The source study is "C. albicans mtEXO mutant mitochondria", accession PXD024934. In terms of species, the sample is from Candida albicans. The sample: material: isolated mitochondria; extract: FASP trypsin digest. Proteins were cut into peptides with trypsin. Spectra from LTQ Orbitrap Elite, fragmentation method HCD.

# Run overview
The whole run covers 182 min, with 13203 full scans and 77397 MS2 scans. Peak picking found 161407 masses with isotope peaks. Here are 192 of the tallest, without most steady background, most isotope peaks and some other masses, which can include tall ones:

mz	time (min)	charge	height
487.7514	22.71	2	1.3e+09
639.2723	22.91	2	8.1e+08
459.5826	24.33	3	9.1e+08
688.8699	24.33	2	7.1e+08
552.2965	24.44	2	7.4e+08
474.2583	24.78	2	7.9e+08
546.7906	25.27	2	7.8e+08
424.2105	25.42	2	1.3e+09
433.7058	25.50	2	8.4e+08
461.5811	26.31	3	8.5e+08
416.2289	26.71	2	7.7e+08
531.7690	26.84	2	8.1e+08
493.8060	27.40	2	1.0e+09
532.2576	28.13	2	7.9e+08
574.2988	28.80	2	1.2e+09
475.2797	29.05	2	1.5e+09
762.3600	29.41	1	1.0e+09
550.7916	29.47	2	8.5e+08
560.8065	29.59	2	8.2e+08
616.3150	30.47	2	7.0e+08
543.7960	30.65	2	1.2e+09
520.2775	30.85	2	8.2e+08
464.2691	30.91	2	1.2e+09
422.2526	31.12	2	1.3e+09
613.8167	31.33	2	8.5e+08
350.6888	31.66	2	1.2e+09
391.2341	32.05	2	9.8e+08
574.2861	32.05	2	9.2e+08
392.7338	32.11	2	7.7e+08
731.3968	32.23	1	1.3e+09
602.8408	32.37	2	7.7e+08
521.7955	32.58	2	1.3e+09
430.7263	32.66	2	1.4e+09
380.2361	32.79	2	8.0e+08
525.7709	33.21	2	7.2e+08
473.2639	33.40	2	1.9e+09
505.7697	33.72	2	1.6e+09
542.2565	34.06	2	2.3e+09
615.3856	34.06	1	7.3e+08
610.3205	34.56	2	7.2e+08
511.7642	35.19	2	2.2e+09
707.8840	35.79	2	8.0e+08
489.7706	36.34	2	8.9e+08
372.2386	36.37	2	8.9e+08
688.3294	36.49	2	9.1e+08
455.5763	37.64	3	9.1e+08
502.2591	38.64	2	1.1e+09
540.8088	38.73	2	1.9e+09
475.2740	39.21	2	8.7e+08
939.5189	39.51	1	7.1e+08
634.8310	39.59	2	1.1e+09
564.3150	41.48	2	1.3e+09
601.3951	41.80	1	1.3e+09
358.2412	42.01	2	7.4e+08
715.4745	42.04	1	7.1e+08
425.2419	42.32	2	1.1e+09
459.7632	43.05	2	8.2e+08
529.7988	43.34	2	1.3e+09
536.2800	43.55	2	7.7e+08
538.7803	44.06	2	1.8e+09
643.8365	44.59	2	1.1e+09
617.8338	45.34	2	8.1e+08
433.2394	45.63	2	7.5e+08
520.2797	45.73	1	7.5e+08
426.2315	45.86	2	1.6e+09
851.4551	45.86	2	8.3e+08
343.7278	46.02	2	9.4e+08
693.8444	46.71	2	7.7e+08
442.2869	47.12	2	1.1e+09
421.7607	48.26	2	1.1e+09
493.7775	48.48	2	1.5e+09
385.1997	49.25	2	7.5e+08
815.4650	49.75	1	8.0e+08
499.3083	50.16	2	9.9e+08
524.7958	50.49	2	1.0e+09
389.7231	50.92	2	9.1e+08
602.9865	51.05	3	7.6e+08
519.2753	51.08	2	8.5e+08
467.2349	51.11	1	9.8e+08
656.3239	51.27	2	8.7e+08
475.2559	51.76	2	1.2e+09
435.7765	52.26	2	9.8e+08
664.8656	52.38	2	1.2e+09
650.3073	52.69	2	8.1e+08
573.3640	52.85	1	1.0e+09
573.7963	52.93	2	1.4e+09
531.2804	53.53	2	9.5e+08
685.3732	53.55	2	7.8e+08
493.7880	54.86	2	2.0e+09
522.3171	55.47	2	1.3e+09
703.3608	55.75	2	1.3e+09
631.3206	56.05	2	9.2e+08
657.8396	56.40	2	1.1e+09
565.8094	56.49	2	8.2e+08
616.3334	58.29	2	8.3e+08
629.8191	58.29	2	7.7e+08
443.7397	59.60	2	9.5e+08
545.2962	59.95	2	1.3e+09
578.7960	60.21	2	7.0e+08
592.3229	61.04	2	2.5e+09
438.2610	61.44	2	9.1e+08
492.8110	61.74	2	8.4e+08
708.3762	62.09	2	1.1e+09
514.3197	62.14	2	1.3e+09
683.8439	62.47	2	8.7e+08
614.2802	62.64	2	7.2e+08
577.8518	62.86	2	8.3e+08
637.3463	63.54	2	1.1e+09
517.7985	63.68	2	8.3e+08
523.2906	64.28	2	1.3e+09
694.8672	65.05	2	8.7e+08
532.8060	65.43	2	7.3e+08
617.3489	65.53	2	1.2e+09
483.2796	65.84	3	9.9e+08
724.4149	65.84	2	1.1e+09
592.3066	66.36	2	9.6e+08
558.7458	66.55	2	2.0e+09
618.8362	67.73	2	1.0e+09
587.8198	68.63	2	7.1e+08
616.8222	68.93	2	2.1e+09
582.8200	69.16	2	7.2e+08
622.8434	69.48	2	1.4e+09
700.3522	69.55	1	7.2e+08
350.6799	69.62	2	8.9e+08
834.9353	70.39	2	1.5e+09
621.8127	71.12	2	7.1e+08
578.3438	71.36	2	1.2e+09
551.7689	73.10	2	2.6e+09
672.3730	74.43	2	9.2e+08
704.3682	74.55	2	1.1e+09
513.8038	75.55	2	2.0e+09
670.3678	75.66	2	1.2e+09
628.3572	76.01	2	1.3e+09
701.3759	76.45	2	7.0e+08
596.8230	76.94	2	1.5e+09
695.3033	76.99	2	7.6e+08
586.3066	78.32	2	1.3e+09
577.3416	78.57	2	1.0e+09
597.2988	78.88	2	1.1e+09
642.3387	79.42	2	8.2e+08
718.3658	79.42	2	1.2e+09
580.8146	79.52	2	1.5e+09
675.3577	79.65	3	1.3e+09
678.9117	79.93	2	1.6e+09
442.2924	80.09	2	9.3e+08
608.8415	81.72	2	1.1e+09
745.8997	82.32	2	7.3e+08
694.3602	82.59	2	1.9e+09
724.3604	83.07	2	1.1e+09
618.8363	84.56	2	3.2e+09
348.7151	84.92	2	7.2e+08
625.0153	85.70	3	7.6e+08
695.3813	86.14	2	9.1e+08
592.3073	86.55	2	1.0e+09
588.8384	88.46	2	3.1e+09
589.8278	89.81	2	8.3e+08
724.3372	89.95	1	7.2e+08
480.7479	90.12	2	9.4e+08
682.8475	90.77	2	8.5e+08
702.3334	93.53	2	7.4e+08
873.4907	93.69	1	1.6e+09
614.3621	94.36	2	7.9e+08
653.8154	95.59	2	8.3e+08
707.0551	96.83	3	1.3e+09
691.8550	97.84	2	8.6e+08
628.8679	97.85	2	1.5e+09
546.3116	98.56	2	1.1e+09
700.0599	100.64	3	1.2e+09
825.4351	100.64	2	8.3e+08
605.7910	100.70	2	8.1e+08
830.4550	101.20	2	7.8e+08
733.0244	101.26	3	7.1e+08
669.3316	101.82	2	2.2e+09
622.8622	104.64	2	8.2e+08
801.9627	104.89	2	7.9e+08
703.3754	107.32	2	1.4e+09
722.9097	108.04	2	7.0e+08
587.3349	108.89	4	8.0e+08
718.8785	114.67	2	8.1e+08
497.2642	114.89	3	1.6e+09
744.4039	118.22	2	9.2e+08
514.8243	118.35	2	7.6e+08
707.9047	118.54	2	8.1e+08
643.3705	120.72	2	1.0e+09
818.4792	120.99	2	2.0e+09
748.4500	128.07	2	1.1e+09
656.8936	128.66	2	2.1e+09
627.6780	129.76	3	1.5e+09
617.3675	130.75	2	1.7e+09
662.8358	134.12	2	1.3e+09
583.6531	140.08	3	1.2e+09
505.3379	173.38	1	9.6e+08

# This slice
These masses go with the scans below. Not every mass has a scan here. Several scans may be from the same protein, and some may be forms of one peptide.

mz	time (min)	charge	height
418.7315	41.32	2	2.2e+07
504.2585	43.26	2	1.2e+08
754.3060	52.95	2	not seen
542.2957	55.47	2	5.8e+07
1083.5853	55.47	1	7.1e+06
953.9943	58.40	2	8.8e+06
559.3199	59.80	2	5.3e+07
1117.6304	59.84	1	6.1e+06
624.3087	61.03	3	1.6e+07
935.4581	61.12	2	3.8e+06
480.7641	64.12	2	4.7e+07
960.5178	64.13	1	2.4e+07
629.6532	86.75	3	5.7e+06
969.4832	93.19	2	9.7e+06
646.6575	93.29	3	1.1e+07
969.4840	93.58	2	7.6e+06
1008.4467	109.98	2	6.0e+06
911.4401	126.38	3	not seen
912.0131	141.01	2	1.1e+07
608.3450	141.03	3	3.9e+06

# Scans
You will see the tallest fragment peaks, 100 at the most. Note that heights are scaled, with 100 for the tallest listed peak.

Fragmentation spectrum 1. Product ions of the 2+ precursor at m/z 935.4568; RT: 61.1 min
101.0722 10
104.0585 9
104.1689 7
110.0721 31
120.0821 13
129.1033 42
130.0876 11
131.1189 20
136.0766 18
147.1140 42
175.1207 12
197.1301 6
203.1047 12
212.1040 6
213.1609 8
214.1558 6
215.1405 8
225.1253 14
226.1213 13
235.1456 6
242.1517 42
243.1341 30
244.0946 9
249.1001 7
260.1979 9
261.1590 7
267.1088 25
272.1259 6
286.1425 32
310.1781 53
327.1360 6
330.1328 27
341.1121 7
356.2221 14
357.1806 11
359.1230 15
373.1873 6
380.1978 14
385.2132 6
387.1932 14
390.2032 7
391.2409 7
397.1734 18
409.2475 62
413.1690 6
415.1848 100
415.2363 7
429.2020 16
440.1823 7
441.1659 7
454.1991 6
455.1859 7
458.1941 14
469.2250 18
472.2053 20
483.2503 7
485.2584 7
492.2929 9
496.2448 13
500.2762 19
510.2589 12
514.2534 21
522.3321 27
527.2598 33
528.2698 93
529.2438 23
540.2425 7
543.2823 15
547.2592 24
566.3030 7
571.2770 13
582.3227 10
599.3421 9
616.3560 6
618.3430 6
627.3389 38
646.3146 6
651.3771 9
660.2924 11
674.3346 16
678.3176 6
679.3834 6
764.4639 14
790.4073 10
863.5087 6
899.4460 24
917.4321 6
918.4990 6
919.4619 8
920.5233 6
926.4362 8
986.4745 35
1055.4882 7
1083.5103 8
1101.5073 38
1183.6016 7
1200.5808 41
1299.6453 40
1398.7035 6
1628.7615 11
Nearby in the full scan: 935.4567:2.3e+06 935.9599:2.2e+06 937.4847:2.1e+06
Best match: LQDDVVVDSPQFHQDK (99%)
Fragment annotation: immonium Q = 101.0722; immonium H = 110.0721; immonium F = 120.0821; y1-H2O = 129.1033; y1-NH3 = 130.0876; y1 = 147.1140; a2 = 214.1558; b2-NH3 = 225.1253; b2 = 242.1517; int. DDV = 330.1328; b3 = 357.1806; int. QDD = 359.1230; int. PQF = 373.1873; y3 = 390.2032; int. DDVV = 429.2020; b4-H2O = 454.1991; b4-NH3 = 455.1859; int. QDDV = 458.1941; b4 = 472.2053; y4 = 527.2598; a5 = 543.2823; b5 = 571.2770; y5 = 674.3346; y7 = 899.4460; y8 = 986.4745; y9-H2O = 1083.5103; y9 = 1101.5073; y10 = 1200.5808; y11 = 1299.6453; y12 = 1398.7035; y14 = 1628.7615

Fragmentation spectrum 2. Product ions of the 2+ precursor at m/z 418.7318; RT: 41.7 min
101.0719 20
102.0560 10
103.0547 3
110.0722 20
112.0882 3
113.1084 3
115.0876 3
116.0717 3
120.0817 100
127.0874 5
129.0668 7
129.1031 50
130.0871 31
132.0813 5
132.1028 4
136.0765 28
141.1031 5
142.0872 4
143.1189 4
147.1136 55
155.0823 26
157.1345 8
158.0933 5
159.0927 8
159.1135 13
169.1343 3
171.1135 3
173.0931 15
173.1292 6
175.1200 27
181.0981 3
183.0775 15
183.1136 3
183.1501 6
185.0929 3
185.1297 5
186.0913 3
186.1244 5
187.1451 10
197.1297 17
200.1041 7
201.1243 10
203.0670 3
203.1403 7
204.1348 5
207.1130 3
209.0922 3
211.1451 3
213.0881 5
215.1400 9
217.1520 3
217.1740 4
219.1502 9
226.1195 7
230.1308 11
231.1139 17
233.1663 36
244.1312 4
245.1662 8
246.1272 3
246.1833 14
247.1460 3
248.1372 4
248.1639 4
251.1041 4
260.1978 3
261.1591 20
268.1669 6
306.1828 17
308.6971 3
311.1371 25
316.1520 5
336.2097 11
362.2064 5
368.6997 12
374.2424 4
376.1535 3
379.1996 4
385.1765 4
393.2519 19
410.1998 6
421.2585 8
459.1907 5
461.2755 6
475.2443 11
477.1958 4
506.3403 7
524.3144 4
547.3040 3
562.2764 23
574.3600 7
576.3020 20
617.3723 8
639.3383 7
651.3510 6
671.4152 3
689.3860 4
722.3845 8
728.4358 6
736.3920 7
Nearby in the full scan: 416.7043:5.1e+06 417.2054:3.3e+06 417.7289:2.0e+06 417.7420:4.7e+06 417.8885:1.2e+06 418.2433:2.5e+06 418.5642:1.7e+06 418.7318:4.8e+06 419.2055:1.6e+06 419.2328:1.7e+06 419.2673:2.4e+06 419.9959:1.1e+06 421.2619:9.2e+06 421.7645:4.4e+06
Best match: FISDLNK (70%) / FIDVGTGK (5%)
More than one sequence is compatible with the scan.
Fragment annotation (first sequence): immonium F = 120.0817; y1-H2O = 129.1031; y1-NH3 = 130.0871; y1 = 147.1136; a2 = 233.1663; y2-NH3 = 244.1312; b2 = 261.1591; int. ISD = 316.1520; y3 = 374.2424; b5 = 576.3020; y6 = 689.3860

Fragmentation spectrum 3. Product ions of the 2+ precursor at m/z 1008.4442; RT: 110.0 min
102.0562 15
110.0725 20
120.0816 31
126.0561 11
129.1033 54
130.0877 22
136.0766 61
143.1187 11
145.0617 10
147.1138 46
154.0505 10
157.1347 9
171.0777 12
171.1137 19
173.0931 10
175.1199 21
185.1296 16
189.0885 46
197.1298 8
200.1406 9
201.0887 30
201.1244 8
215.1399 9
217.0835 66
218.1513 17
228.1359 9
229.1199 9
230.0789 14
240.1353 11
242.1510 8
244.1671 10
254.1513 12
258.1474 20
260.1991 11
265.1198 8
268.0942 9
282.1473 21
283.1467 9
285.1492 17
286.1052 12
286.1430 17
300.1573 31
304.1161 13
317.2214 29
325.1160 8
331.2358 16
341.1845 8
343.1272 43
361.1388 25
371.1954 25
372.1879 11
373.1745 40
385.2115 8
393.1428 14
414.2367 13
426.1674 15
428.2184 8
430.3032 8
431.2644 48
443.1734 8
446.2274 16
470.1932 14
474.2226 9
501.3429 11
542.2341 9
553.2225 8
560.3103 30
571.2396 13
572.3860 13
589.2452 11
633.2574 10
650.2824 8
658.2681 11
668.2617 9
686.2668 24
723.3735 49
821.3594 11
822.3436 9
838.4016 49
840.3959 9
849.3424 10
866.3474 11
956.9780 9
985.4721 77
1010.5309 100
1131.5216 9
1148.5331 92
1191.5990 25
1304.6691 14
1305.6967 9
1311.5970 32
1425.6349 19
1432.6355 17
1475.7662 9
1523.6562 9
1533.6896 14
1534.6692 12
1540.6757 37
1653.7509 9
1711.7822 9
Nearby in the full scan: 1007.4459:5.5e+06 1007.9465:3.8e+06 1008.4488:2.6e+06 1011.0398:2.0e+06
Best match: SESGLDNYYFDYENGLK as its M+2 isotope (99%)
Fragment annotation: immonium E = 102.0562; immonium F = 120.0816; y1-H2O = 129.1033; y1-NH3 = 130.0877; immonium Y = 136.0766; int. GL-CO = 143.1187; int. SG = 145.0617; y1 = 147.1138; int. GL = 171.1137; a2 = 189.0885; int. LD-CO = 201.1244; b2 = 217.0835; int. LD = 229.1199; int. DN = 230.0789; int. SGL-H2O = 240.1353; int. SGL = 258.1474; y2 = 260.1991; b3-H2O = 286.1052; int. GLD = 286.1430; b3 = 304.1161; y3 = 317.2214; b4-H2O = 343.1272; b4 = 361.1388; int. SGLD = 373.1745; int. DNY = 393.1428; y4-NH3 = 414.2367; int. YFD = 426.1674; y4 = 431.2644; a5 = 446.2274; b5 = 474.2226; y5 = 560.3103; b6-H2O = 571.2396; b6 = 589.2452; b7-NH3 = 686.2668; y6 = 723.3735; y7 = 838.4016; y8 = 985.4721; y9 = 1148.5331; y10 = 1311.5970; y11 = 1425.6349; y12-NH3 = 1523.6562; y12 = 1540.6757; y13 = 1653.7509

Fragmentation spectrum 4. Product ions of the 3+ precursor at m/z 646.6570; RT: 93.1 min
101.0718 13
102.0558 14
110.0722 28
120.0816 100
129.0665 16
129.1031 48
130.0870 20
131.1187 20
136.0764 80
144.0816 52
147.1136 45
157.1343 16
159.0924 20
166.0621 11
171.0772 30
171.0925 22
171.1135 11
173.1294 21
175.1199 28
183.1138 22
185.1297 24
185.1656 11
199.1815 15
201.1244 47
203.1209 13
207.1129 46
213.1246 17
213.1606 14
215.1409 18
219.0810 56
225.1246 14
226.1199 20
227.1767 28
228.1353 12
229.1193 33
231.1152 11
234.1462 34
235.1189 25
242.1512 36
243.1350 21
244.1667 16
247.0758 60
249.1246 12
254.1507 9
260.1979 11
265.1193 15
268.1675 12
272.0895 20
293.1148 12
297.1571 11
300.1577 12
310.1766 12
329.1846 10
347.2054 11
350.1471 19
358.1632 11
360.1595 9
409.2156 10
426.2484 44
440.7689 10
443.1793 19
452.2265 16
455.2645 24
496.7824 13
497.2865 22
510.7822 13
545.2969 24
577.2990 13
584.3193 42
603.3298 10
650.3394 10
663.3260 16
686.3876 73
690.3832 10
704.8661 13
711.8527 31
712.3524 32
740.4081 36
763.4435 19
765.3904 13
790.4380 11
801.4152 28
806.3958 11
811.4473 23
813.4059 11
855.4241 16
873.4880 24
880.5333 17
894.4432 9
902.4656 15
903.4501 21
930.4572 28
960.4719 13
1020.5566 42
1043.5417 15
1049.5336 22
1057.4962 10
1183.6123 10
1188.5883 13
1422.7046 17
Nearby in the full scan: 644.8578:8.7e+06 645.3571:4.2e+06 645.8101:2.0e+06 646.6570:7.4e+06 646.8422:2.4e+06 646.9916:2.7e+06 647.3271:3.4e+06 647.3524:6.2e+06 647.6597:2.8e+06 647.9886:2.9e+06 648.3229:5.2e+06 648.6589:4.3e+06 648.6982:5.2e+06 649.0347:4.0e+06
Best match: IDSSIPHDIFYSETVSK (99%)
Fragment annotation: immonium E = 102.0558; immonium H = 110.0722; immonium F = 120.0816; y1-H2O = 129.1031; y1-NH3 = 130.0870; immonium Y = 136.0764; y1 = 147.1136; a2 = 201.1244; b2 = 229.1193; y2 = 234.1462; int. PHD = 350.1471; y5-H2O = 545.2969; y6 = 650.3394; y11²⁺ = 663.3260; y12²⁺ = 711.8527; y12²⁺+i = 712.3524; y7 = 813.4059; y15²⁺ = 855.4241; y8 = 960.4719; y10 = 1188.5883; y12 = 1422.7046

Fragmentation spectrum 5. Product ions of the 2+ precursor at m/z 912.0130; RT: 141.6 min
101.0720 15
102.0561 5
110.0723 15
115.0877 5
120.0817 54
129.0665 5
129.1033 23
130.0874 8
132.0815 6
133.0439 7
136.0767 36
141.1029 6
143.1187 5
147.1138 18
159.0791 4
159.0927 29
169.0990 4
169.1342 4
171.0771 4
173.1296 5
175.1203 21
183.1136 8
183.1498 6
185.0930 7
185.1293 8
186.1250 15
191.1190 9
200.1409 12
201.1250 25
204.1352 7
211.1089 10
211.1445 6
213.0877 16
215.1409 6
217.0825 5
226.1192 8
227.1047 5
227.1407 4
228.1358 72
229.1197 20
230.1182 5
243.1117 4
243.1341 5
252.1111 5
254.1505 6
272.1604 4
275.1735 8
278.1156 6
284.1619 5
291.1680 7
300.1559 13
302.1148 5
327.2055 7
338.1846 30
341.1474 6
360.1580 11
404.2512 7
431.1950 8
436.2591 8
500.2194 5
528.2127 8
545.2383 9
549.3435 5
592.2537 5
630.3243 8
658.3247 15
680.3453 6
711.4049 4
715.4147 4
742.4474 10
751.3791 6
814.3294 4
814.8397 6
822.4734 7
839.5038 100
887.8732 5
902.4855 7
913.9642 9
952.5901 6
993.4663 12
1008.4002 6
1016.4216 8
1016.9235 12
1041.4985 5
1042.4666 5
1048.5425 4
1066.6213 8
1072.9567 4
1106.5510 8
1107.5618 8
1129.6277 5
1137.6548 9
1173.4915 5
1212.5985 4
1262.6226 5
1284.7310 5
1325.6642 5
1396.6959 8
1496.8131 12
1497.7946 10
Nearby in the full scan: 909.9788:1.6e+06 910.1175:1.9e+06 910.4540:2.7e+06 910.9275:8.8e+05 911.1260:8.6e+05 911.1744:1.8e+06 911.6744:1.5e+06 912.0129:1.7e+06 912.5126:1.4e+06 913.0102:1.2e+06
Best match: INVPDFANLPPLQLGSK (98%)
Fragment annotation: immonium Q = 101.0720; immonium F = 120.0817; y1-H2O = 129.1033; y1-NH3 = 130.0874; y1 = 147.1138; a2 = 200.1409; b2-NH3 = 211.1089; b2 = 228.1358; y3 = 291.1680; b3 = 327.2055; int. PDF = 360.1580; y4 = 404.2512; int. PDFA = 431.1950; int. PPLQ = 436.2591; int. PDFAN = 545.2383; int. PPLQL = 549.3435; int. PDFANL = 658.3247; y7 = 742.4474; y8-NH3 = 822.4734; y8 = 839.5038; y9 = 952.5901; y10 = 1066.6213; y11 = 1137.6548; y12 = 1284.7310; y14 = 1496.8131

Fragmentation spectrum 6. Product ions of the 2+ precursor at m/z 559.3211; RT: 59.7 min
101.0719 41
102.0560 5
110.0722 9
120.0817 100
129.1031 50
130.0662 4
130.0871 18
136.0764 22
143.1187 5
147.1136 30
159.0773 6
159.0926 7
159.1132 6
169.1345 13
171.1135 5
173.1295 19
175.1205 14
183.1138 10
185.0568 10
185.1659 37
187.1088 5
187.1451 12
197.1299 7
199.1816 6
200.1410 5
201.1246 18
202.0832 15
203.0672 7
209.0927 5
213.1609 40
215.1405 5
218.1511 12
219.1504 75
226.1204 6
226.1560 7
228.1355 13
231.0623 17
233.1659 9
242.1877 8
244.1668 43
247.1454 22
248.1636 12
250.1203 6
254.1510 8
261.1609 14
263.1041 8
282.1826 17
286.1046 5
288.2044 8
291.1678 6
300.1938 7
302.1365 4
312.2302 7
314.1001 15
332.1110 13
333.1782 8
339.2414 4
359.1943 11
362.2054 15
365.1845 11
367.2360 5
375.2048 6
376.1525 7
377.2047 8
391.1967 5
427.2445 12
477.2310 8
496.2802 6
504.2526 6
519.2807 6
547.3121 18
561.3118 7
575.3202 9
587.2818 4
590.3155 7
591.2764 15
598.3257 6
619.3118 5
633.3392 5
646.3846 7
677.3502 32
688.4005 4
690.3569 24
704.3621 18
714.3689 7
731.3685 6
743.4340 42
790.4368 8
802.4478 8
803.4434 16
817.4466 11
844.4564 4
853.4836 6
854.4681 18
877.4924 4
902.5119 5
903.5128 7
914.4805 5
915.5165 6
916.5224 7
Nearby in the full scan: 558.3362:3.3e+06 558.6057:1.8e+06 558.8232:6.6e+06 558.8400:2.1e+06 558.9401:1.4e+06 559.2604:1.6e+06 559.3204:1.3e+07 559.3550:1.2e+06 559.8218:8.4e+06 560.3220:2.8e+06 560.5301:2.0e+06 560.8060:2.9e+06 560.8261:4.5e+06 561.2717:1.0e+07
Best match: FVQPVGLETK (99%)
Fragment annotation: immonium Q = 101.0719; immonium E = 102.0560; immonium F = 120.0817; y1-H2O = 129.1031; y1-NH3 = 130.0871; y1 = 147.1136; a2 = 219.1504; b2 = 247.1454; y2 = 248.1636; int. PVG = 254.1510; y3-H2O = 359.1943; int. PVGL = 367.2360; b3 = 375.2048; y3 = 377.2047; y8-H2O²⁺ = 427.2445; int. PVGLE = 496.2802; y5 = 547.3121; y6 = 646.3846; y7 = 743.4340; y8-H2O = 853.4836; y8-NH3 = 854.4681

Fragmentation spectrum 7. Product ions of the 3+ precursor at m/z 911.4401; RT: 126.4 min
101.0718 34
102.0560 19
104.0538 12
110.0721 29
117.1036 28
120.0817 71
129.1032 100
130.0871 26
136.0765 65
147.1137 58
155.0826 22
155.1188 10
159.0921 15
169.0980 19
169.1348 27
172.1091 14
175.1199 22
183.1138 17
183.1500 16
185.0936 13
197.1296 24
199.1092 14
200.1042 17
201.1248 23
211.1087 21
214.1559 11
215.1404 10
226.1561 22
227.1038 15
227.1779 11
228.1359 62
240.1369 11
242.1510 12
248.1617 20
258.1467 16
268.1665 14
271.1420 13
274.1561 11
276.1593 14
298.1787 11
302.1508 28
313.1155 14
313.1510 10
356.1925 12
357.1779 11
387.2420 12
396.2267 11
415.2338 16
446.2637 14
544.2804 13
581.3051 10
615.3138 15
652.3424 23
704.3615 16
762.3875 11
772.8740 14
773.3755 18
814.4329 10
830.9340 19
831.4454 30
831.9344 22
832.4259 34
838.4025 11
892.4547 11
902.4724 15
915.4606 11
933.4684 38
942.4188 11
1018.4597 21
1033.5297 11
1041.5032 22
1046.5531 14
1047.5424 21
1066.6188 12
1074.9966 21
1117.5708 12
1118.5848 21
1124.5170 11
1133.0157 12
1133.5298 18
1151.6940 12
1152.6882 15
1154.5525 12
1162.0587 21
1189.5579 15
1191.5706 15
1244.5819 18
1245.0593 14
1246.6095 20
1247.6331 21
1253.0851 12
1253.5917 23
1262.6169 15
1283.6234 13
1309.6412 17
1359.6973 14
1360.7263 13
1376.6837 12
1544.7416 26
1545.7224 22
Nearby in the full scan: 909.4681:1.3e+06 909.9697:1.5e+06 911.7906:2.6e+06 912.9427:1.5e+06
Best match: VQQLDLPDRFFEEYNSTEC[+57.0215]ITK (90%)
Fragment annotation: immonium Q = 101.0718; immonium E = 102.0560; immonium F = 120.0817; y1-H2O = 129.1032; y1-NH3 = 130.0871; immonium Y = 136.0765; y1 = 147.1137; b2-NH3 = 211.1087; b2 = 228.1359; y2 = 248.1617; b3 = 356.1925; int. QLD = 357.1779; y7 = 838.4025; b8-NH3 = 892.4547; y16²⁺ = 1018.4597; b9-H2O = 1047.5424; y17²⁺ = 1074.9966; y20-NH3²⁺ = 1244.5819; y20²⁺ = 1253.0851; y20²⁺+i = 1253.5917; b11 = 1359.6973

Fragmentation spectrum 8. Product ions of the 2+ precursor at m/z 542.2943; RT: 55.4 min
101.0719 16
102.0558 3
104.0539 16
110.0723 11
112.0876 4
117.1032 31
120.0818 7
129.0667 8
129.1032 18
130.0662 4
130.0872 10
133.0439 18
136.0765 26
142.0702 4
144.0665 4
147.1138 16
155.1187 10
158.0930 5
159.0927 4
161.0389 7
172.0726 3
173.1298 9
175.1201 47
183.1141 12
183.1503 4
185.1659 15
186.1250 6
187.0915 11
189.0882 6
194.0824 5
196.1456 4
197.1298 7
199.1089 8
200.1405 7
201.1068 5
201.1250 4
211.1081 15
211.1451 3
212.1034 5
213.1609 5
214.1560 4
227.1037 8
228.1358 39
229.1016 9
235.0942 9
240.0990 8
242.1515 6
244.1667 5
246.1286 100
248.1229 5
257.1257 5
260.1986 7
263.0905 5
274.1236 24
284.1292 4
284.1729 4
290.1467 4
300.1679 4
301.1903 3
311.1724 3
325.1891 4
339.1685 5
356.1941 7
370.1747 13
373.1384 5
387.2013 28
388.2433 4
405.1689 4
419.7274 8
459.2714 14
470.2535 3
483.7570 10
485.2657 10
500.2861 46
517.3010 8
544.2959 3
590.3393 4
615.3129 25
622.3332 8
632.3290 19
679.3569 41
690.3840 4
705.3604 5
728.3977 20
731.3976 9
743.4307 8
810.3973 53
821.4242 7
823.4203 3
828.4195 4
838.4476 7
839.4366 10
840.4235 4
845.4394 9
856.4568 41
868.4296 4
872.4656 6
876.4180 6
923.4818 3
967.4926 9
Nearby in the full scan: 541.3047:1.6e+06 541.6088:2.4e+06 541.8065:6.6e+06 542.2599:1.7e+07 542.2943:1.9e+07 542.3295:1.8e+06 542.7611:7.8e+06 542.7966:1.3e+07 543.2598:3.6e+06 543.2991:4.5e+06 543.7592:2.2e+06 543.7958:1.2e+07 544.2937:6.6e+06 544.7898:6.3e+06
Best match: VQQLDLPDR (99%)
Fragment annotation: immonium Q = 101.0719; immonium R-NH3 = 112.0876; y1-NH3 = 158.0930; y1 = 175.1201; a2 = 200.1405; b2-NH3 = 211.1081; b2 = 228.1358; y2 = 290.1467; b3-NH3 = 339.1685; b3 = 356.1941; y3-NH3 = 370.1747; y3 = 387.2013; y7-H2O²⁺ = 419.7274; y8-H2O²⁺ = 483.7570; y4 = 500.2861; y5 = 615.3129; y6 = 728.3977; y7-H2O = 838.4476; y7-NH3 = 839.4366; y7 = 856.4568; y8-NH3 = 967.4926

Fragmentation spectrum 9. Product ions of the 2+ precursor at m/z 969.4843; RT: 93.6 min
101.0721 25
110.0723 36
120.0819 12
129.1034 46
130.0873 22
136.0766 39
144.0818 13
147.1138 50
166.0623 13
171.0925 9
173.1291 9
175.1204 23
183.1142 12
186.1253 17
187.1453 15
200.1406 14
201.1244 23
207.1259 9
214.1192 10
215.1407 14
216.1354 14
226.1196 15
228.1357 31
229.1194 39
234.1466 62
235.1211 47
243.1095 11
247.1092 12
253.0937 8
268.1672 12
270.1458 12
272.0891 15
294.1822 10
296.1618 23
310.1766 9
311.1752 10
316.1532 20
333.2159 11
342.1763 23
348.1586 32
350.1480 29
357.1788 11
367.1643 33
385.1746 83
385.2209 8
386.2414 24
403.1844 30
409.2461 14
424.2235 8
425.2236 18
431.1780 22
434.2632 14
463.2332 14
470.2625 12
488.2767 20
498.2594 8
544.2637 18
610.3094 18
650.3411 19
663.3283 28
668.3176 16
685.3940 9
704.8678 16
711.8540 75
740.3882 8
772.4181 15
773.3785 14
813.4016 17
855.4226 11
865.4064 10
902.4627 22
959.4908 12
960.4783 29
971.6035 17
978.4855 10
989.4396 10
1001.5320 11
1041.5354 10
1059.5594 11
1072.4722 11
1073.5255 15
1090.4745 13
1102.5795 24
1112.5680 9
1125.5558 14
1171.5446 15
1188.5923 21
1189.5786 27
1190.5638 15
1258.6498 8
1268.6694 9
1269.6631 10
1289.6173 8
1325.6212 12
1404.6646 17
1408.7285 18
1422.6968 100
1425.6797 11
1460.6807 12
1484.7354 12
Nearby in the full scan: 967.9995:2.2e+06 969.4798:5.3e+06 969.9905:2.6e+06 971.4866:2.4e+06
Same neutral mass as scan 4, in a different charge state. The peaks in common include scan 4's y6, y7, y8, y10, y11²⁺, y12, y12²⁺ and y15²⁺.
Best match: IDSSIPHDIFYSETVSK (99%)
Fragment annotation: immonium H = 110.0723; immonium F = 120.0819; y1-H2O = 129.1034; y1-NH3 = 130.0873; immonium Y = 136.0766; y1 = 147.1138; a2 = 201.1244; int. PH-CO = 207.1259; y2-H2O = 216.1354; b2 = 229.1194; y2 = 234.1466; int. PH = 235.1211; int. HD = 253.0937; b3 = 316.1532; y3 = 333.2159; int. PHD = 350.1480; b4-H2O = 385.1746; b4 = 403.1844; int. IFY = 424.2235; y4 = 434.2632; int. IPHD = 463.2332; b5-H2O = 498.2594; y6 = 650.3411; y11²⁺ = 663.3283; y12²⁺ = 711.8540; y7 = 813.4016; y15²⁺ = 855.4226; b8 = 865.4064; y8 = 960.4783; b9 = 978.4855; b10 = 1125.5558; y10-NH3 = 1171.5446; y10 = 1188.5923; y11 = 1325.6212; y12-H2O = 1404.6646; y12 = 1422.6968

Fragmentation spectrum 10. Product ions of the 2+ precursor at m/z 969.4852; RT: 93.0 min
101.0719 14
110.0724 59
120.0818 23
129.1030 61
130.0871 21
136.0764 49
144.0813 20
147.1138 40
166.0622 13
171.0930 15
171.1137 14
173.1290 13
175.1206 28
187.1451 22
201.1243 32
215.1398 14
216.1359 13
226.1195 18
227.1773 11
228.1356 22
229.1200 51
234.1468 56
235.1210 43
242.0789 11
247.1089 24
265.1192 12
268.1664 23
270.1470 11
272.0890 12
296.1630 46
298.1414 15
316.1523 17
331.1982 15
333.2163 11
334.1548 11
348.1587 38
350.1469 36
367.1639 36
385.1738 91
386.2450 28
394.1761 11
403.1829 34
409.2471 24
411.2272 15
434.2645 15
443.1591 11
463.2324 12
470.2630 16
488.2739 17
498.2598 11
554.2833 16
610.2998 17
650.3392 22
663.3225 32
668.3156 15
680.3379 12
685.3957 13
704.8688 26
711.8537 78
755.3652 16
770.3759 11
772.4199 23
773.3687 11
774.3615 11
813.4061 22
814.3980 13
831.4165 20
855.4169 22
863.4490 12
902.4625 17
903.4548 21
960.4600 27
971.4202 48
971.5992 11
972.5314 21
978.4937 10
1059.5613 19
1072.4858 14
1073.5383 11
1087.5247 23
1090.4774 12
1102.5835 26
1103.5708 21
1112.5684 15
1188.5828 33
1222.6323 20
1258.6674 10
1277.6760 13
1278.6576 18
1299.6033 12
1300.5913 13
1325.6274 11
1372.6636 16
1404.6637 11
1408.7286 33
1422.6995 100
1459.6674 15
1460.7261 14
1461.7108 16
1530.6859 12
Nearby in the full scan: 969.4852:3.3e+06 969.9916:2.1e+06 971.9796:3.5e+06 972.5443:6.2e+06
Same precursor as scan 9. Recurring here: that scan's y7, y8, y10, y11, y11²⁺, y12, y12²⁺ and y15²⁺.
Best match: IDSSIPHDIFYSETVSK (99%)
Fragment annotation: immonium H = 110.0724; immonium F = 120.0818; y1-H2O = 129.1030; y1-NH3 = 130.0871; immonium Y = 136.0764; y1 = 147.1138; a2 = 201.1243; y2-H2O = 216.1359; b2 = 229.1200; y2 = 234.1468; int. PH = 235.1210; b3-H2O = 298.1414; b3 = 316.1523; y3 = 333.2163; int. PHD = 350.1469; b4-H2O = 385.1738; b4 = 403.1829; y4 = 434.2645; int. IPHD = 463.2324; b5-H2O = 498.2598; b10-H2O²⁺ = 554.2833; int. PHDIF = 610.2998; y6 = 650.3392; y11²⁺ = 663.3225; y12²⁺ = 711.8537; int. PHDIFY = 773.3687; y7 = 813.4061; y15²⁺ = 855.4169; y8 = 960.4600; b9 = 978.4937; y10 = 1188.5828; y11 = 1325.6274; y12 = 1422.6995

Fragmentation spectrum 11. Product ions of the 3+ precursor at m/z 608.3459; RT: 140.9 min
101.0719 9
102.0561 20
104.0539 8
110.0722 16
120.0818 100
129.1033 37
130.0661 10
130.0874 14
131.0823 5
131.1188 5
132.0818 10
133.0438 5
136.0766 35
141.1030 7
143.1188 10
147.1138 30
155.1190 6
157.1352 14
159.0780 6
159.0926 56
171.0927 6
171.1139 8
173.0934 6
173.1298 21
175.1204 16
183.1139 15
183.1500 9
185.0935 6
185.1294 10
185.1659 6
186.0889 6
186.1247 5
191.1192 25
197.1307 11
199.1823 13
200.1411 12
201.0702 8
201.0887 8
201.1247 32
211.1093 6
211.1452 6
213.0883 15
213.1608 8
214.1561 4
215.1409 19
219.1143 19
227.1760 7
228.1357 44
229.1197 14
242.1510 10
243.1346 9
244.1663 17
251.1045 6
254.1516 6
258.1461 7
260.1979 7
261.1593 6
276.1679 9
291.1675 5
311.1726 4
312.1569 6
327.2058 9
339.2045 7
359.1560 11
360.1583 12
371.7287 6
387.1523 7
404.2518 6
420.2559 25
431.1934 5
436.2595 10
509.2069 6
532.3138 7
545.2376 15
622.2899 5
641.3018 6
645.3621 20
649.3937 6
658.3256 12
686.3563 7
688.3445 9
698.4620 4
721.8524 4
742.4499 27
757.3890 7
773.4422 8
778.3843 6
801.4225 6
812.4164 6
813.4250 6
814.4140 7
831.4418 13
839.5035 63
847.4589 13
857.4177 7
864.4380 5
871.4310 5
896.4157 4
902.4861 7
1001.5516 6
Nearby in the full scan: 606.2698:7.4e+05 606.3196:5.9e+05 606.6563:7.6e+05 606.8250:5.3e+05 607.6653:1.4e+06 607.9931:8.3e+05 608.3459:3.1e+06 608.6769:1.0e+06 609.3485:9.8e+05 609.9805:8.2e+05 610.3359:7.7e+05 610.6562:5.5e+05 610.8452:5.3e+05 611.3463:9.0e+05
The same neutral mass as scan 5, in a different charge state. The peaks in common include scan 5's b2, b3, y1, y3, y4, y7 and y8.
Best match: INVPDFANLPPLQLGSK (99%)
Fragment annotation: immonium Q = 101.0719; immonium F = 120.0818; y1-H2O = 129.1033; y1-NH3 = 130.0874; y1 = 147.1138; a2 = 200.1411; b2-NH3 = 211.1093; b2 = 228.1357; y5-NH3²⁺ = 258.1461; y3 = 291.1675; int. NVP = 311.1726; int. VPD = 312.1569; b3 = 327.2058; int. PLQ = 339.2045; int. PDF = 360.1583; y7²⁺ = 371.7287; y4 = 404.2518; y8²⁺ = 420.2559; int. PDFA = 431.1934; int. PPLQ = 436.2595; y5 = 532.3138; int. PDFAN = 545.2376; int. PDFANL = 658.3256; b6 = 686.3563; y7 = 742.4499; b7 = 757.3890; y8 = 839.5035; b8 = 871.4310

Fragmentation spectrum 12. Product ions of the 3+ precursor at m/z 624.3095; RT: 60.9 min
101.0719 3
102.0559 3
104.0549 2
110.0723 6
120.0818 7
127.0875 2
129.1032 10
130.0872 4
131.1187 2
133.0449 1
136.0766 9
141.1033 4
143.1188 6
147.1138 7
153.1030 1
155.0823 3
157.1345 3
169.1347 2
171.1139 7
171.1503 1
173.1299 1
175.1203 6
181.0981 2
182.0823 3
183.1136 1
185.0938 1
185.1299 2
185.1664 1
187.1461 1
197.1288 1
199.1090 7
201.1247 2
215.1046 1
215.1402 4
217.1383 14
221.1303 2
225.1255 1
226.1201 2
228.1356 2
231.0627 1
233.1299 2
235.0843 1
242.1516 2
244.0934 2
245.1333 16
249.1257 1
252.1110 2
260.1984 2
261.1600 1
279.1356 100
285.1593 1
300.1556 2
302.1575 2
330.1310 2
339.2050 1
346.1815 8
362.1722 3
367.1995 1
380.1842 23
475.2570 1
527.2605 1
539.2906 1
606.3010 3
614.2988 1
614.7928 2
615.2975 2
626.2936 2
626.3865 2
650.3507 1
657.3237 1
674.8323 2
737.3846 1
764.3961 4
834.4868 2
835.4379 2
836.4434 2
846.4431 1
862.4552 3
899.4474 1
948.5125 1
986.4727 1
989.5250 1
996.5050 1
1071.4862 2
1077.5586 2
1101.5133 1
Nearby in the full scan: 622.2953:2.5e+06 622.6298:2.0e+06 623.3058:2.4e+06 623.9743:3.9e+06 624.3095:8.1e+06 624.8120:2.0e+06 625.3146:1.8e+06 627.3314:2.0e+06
Best match: LQDDVVVDSPQFHQDK as its M+1 isotope (85%)
Fragment annotation: immonium Q = 101.0719; immonium H = 110.0723; immonium F = 120.0818; y1-H2O = 129.1032; y1-NH3 = 130.0872; y1 = 147.1138; b2-NH3 = 225.1255; b2 = 242.1516; y4 = 527.2605; y7 = 899.4474; y8 = 986.4727; y9 = 1101.5133

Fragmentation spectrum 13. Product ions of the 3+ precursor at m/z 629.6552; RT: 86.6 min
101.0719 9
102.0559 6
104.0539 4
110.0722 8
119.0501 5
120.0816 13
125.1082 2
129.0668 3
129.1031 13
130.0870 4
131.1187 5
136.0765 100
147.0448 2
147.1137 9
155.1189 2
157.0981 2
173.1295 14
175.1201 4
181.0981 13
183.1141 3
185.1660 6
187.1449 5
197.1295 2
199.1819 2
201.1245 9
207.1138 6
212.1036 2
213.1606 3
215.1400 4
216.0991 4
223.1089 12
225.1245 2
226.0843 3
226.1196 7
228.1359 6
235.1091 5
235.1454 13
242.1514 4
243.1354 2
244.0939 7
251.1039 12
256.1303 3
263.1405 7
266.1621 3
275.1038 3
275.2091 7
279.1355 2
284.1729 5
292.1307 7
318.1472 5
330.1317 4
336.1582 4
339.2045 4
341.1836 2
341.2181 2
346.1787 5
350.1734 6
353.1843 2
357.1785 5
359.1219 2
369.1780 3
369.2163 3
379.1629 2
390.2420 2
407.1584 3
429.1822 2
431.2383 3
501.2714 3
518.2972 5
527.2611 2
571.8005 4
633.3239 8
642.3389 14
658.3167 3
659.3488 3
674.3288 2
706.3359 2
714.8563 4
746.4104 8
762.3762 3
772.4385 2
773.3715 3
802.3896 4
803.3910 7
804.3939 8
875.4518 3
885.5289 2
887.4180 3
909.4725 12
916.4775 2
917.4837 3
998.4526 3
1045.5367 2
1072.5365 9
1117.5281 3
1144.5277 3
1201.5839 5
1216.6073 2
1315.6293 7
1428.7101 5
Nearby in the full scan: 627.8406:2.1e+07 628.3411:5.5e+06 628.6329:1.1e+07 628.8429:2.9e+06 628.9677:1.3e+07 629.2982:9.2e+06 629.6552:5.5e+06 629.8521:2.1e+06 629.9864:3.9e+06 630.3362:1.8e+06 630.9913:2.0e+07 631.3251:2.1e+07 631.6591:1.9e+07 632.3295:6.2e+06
Best match: LQDDVVVDSLQFHQDK as its M+1 isotope (90%)
Fragment annotation: immonium Q = 101.0719; immonium H = 110.0722; immonium F = 120.0816; y1-H2O = 129.1031; y1-NH3 = 130.0870; y1 = 147.1137; b2-NH3 = 225.1245; b2 = 242.1514; b3 = 357.1785; y4 = 527.2611; y5 = 674.3288; y6 = 802.3896; y6+i = 803.3910; b14-NH3²⁺ = 804.3939; y9 = 1117.5281; y10 = 1216.6073

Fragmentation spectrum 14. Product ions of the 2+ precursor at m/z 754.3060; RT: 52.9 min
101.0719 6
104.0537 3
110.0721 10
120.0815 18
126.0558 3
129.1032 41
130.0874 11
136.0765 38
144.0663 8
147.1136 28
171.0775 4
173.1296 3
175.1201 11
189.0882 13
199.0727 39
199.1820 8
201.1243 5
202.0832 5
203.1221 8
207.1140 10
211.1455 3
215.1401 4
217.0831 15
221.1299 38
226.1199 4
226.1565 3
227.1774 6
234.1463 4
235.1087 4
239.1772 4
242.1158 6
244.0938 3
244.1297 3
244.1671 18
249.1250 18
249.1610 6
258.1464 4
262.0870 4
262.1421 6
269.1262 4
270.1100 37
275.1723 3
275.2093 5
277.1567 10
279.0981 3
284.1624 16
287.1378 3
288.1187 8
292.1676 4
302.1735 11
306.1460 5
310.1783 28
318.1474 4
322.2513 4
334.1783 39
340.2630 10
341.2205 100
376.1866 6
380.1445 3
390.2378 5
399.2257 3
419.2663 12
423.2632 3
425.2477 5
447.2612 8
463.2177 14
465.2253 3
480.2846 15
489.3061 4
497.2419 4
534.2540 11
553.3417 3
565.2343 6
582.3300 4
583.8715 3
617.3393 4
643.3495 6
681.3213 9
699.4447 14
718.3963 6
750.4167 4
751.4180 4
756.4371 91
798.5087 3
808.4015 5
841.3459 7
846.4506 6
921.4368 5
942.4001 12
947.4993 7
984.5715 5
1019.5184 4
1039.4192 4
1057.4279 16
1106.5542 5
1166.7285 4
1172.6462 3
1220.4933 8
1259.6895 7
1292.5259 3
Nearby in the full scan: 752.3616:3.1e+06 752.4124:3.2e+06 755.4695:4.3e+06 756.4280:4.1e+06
Best match: DTAYDTC[+57.0215]FASNDK (99%)
Fragment annotation: immonium F = 120.0815; y1-H2O = 129.1032; y1-NH3 = 130.0874; immonium Y = 136.0765; y1 = 147.1136; a2 = 189.0882; b2-H2O = 199.0727; b2 = 217.0831; y2-H2O = 244.1297; y2 = 262.1421; b3-H2O = 270.1100; b3 = 288.1187; int. FAS = 306.1460; y3 = 376.1866; int. YDT = 380.1445; y4 = 463.2177; y5 = 534.2540; y6 = 681.3213; y7 = 841.3459; y8 = 942.4001; y9-H2O = 1039.4192; y9 = 1057.4279; y10 = 1220.4933

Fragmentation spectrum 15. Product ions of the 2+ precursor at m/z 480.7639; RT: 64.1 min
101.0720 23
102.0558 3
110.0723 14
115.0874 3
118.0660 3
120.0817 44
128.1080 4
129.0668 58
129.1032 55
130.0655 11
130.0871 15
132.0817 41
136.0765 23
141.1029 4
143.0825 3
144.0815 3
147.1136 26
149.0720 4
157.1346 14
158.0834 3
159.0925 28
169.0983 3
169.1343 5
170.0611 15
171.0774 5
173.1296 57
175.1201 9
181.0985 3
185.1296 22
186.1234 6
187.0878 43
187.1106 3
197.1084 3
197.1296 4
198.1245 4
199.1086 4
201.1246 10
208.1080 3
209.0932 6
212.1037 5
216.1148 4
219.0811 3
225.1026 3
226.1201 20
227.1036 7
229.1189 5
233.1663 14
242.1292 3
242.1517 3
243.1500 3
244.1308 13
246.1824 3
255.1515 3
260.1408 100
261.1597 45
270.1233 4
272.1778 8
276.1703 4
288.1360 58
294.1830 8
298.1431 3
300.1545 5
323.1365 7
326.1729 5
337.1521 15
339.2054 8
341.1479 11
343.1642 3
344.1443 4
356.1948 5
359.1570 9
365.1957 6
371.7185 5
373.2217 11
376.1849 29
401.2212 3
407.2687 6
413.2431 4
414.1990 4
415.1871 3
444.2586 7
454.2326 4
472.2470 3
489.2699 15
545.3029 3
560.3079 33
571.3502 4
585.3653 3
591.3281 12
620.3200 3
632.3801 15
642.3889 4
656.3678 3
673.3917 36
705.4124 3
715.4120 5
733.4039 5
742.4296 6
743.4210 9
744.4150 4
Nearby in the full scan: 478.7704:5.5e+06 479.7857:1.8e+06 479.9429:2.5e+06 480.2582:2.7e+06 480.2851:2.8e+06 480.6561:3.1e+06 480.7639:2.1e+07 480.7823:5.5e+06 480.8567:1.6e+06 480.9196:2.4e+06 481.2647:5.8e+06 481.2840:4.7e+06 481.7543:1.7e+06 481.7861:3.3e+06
Best match: TWIAIDNK (99%)
Fragment annotation: y1-H2O = 129.1032; y1-NH3 = 130.0871; y1 = 147.1136; immonium W = 159.0925; y2-NH3 = 244.1308; a2 = 260.1408; y2 = 261.1597; b2-H2O = 270.1233; b2 = 288.1360; int. AID = 300.1545; int. IDN = 343.1642; y3-NH3 = 359.1570; a3 = 373.2217; y3 = 376.1849; b3 = 401.2212; int. IAID = 413.2431; int. AIDN = 414.1990; parent-NH3²⁺ = 472.2470; y4 = 489.2699; y5 = 560.3079; y6-NH3 = 656.3678; y6 = 673.3917

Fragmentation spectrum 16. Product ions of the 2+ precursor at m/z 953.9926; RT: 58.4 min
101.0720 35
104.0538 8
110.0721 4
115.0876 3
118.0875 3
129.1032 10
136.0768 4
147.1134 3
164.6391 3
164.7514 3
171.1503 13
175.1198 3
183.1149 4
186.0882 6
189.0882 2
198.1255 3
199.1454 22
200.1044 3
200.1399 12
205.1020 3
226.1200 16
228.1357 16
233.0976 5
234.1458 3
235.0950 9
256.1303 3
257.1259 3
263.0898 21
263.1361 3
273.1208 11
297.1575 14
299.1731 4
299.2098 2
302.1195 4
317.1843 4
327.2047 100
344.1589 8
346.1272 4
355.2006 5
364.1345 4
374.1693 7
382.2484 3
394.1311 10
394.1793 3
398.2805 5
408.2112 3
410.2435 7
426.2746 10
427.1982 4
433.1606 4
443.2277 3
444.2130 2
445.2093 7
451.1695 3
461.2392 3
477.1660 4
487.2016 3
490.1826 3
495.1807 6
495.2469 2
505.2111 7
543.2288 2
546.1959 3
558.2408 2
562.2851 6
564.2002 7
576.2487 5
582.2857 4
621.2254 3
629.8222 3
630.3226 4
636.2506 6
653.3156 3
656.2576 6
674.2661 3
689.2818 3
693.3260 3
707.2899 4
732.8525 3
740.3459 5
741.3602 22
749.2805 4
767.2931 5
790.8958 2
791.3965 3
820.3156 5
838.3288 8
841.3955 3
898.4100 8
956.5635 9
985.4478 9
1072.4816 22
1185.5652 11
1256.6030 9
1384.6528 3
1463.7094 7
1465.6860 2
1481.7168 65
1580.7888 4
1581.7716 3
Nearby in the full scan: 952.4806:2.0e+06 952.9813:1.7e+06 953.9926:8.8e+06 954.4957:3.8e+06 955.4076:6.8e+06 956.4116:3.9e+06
Best match: VVQVPQALSSGTSASSSSSK (99%)
Fragment annotation: immonium Q = 101.0720; y1-H2O = 129.1032; y1 = 147.1134; a2 = 171.1503; int. TS = 189.0882; int. PQ-CO = 198.1255; b2 = 199.1454; int. QA = 200.1044; int. VQ-CO = 200.1399; int. PQ = 226.1200; int. VQ = 228.1357; y2 = 234.1458; int. PQA = 297.1575; a3 = 299.2098; b3 = 327.2047; a4 = 398.2805; y4 = 408.2112; int. PQAL = 410.2435; b4 = 426.2746; y5 = 495.2469; y7 = 653.3156; y16-NH3²⁺ = 732.8525; y8 = 740.3459; y16²⁺ = 741.3602; y17²⁺ = 790.8958; y17²⁺+i = 791.3965; y9 = 841.3955; y10 = 898.4100; y11 = 985.4478; y12 = 1072.4816; y13 = 1185.5652; y14 = 1256.6030; y15 = 1384.6528; y16-H2O = 1463.7094; y16 = 1481.7168; y17 = 1580.7888

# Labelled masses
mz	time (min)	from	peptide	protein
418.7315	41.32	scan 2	FISDLNK (uncertain)	Uncharacterized protein (A0A1D8PDK7), if the peptide is right
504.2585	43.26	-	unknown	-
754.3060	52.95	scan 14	DTAYDTC[+57.0215]FASNDK	a variant or close relative of Uncharacterized protein (A0A1D8PDK7)
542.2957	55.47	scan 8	VQQLDLPDR	Uncharacterized protein (A0A1D8PDK7)
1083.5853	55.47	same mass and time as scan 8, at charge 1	VQQLDLPDR	Uncharacterized protein (A0A1D8PDK7)
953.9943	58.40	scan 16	VVQVPQALSSGTSASSSSSK	Uncharacterized protein (A0A1D8PDK7)
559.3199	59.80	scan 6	FVQPVGLETK	Uncharacterized protein (A0A1D8PDK7)
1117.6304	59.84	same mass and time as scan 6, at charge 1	FVQPVGLETK	Uncharacterized protein (A0A1D8PDK7)
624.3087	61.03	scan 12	LQDDVVVDSPQFHQDK as its M+1 isotope	Uncharacterized protein (A0A1D8PDK7)
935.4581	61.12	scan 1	LQDDVVVDSPQFHQDK	Uncharacterized protein (A0A1D8PDK7)
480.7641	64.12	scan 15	TWIAIDNK	Uncharacterized protein (A0A1D8PDK7)
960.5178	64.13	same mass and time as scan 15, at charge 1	TWIAIDNK	Uncharacterized protein (A0A1D8PDK7)
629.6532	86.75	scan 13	LQDDVVVDSLQFHQDK as its M+1 isotope	a variant or close relative of Uncharacterized protein (A0A1D8PDK7)
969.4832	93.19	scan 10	IDSSIPHDIFYSETVSK	Uncharacterized protein (A0A1D8PDK7)
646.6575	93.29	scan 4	IDSSIPHDIFYSETVSK	Uncharacterized protein (A0A1D8PDK7)
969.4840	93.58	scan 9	IDSSIPHDIFYSETVSK	Uncharacterized protein (A0A1D8PDK7)
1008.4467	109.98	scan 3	SESGLDNYYFDYENGLK as its M+2 isotope	Uncharacterized protein (A0A1D8PDK7)
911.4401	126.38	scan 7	VQQLDLPDRFFEEYNSTEC[+57.0215]ITK	Uncharacterized protein (A0A1D8PDK7)
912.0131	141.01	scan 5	INVPDFANLPPLQLGSK	Uncharacterized protein (A0A1D8PDK7)
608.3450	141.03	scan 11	INVPDFANLPPLQLGSK	Uncharacterized protein (A0A1D8PDK7)

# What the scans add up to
- Scans 1, 3, 4, 5, 6, 7, 8, 9, 10, 11, 12, 13, 14, 15 and 16: 11 peptides of Uncharacterized protein (CAALFM_C105660CA, A0A1D8PDK7) or of its close relatives. Scan 2 may belong here too.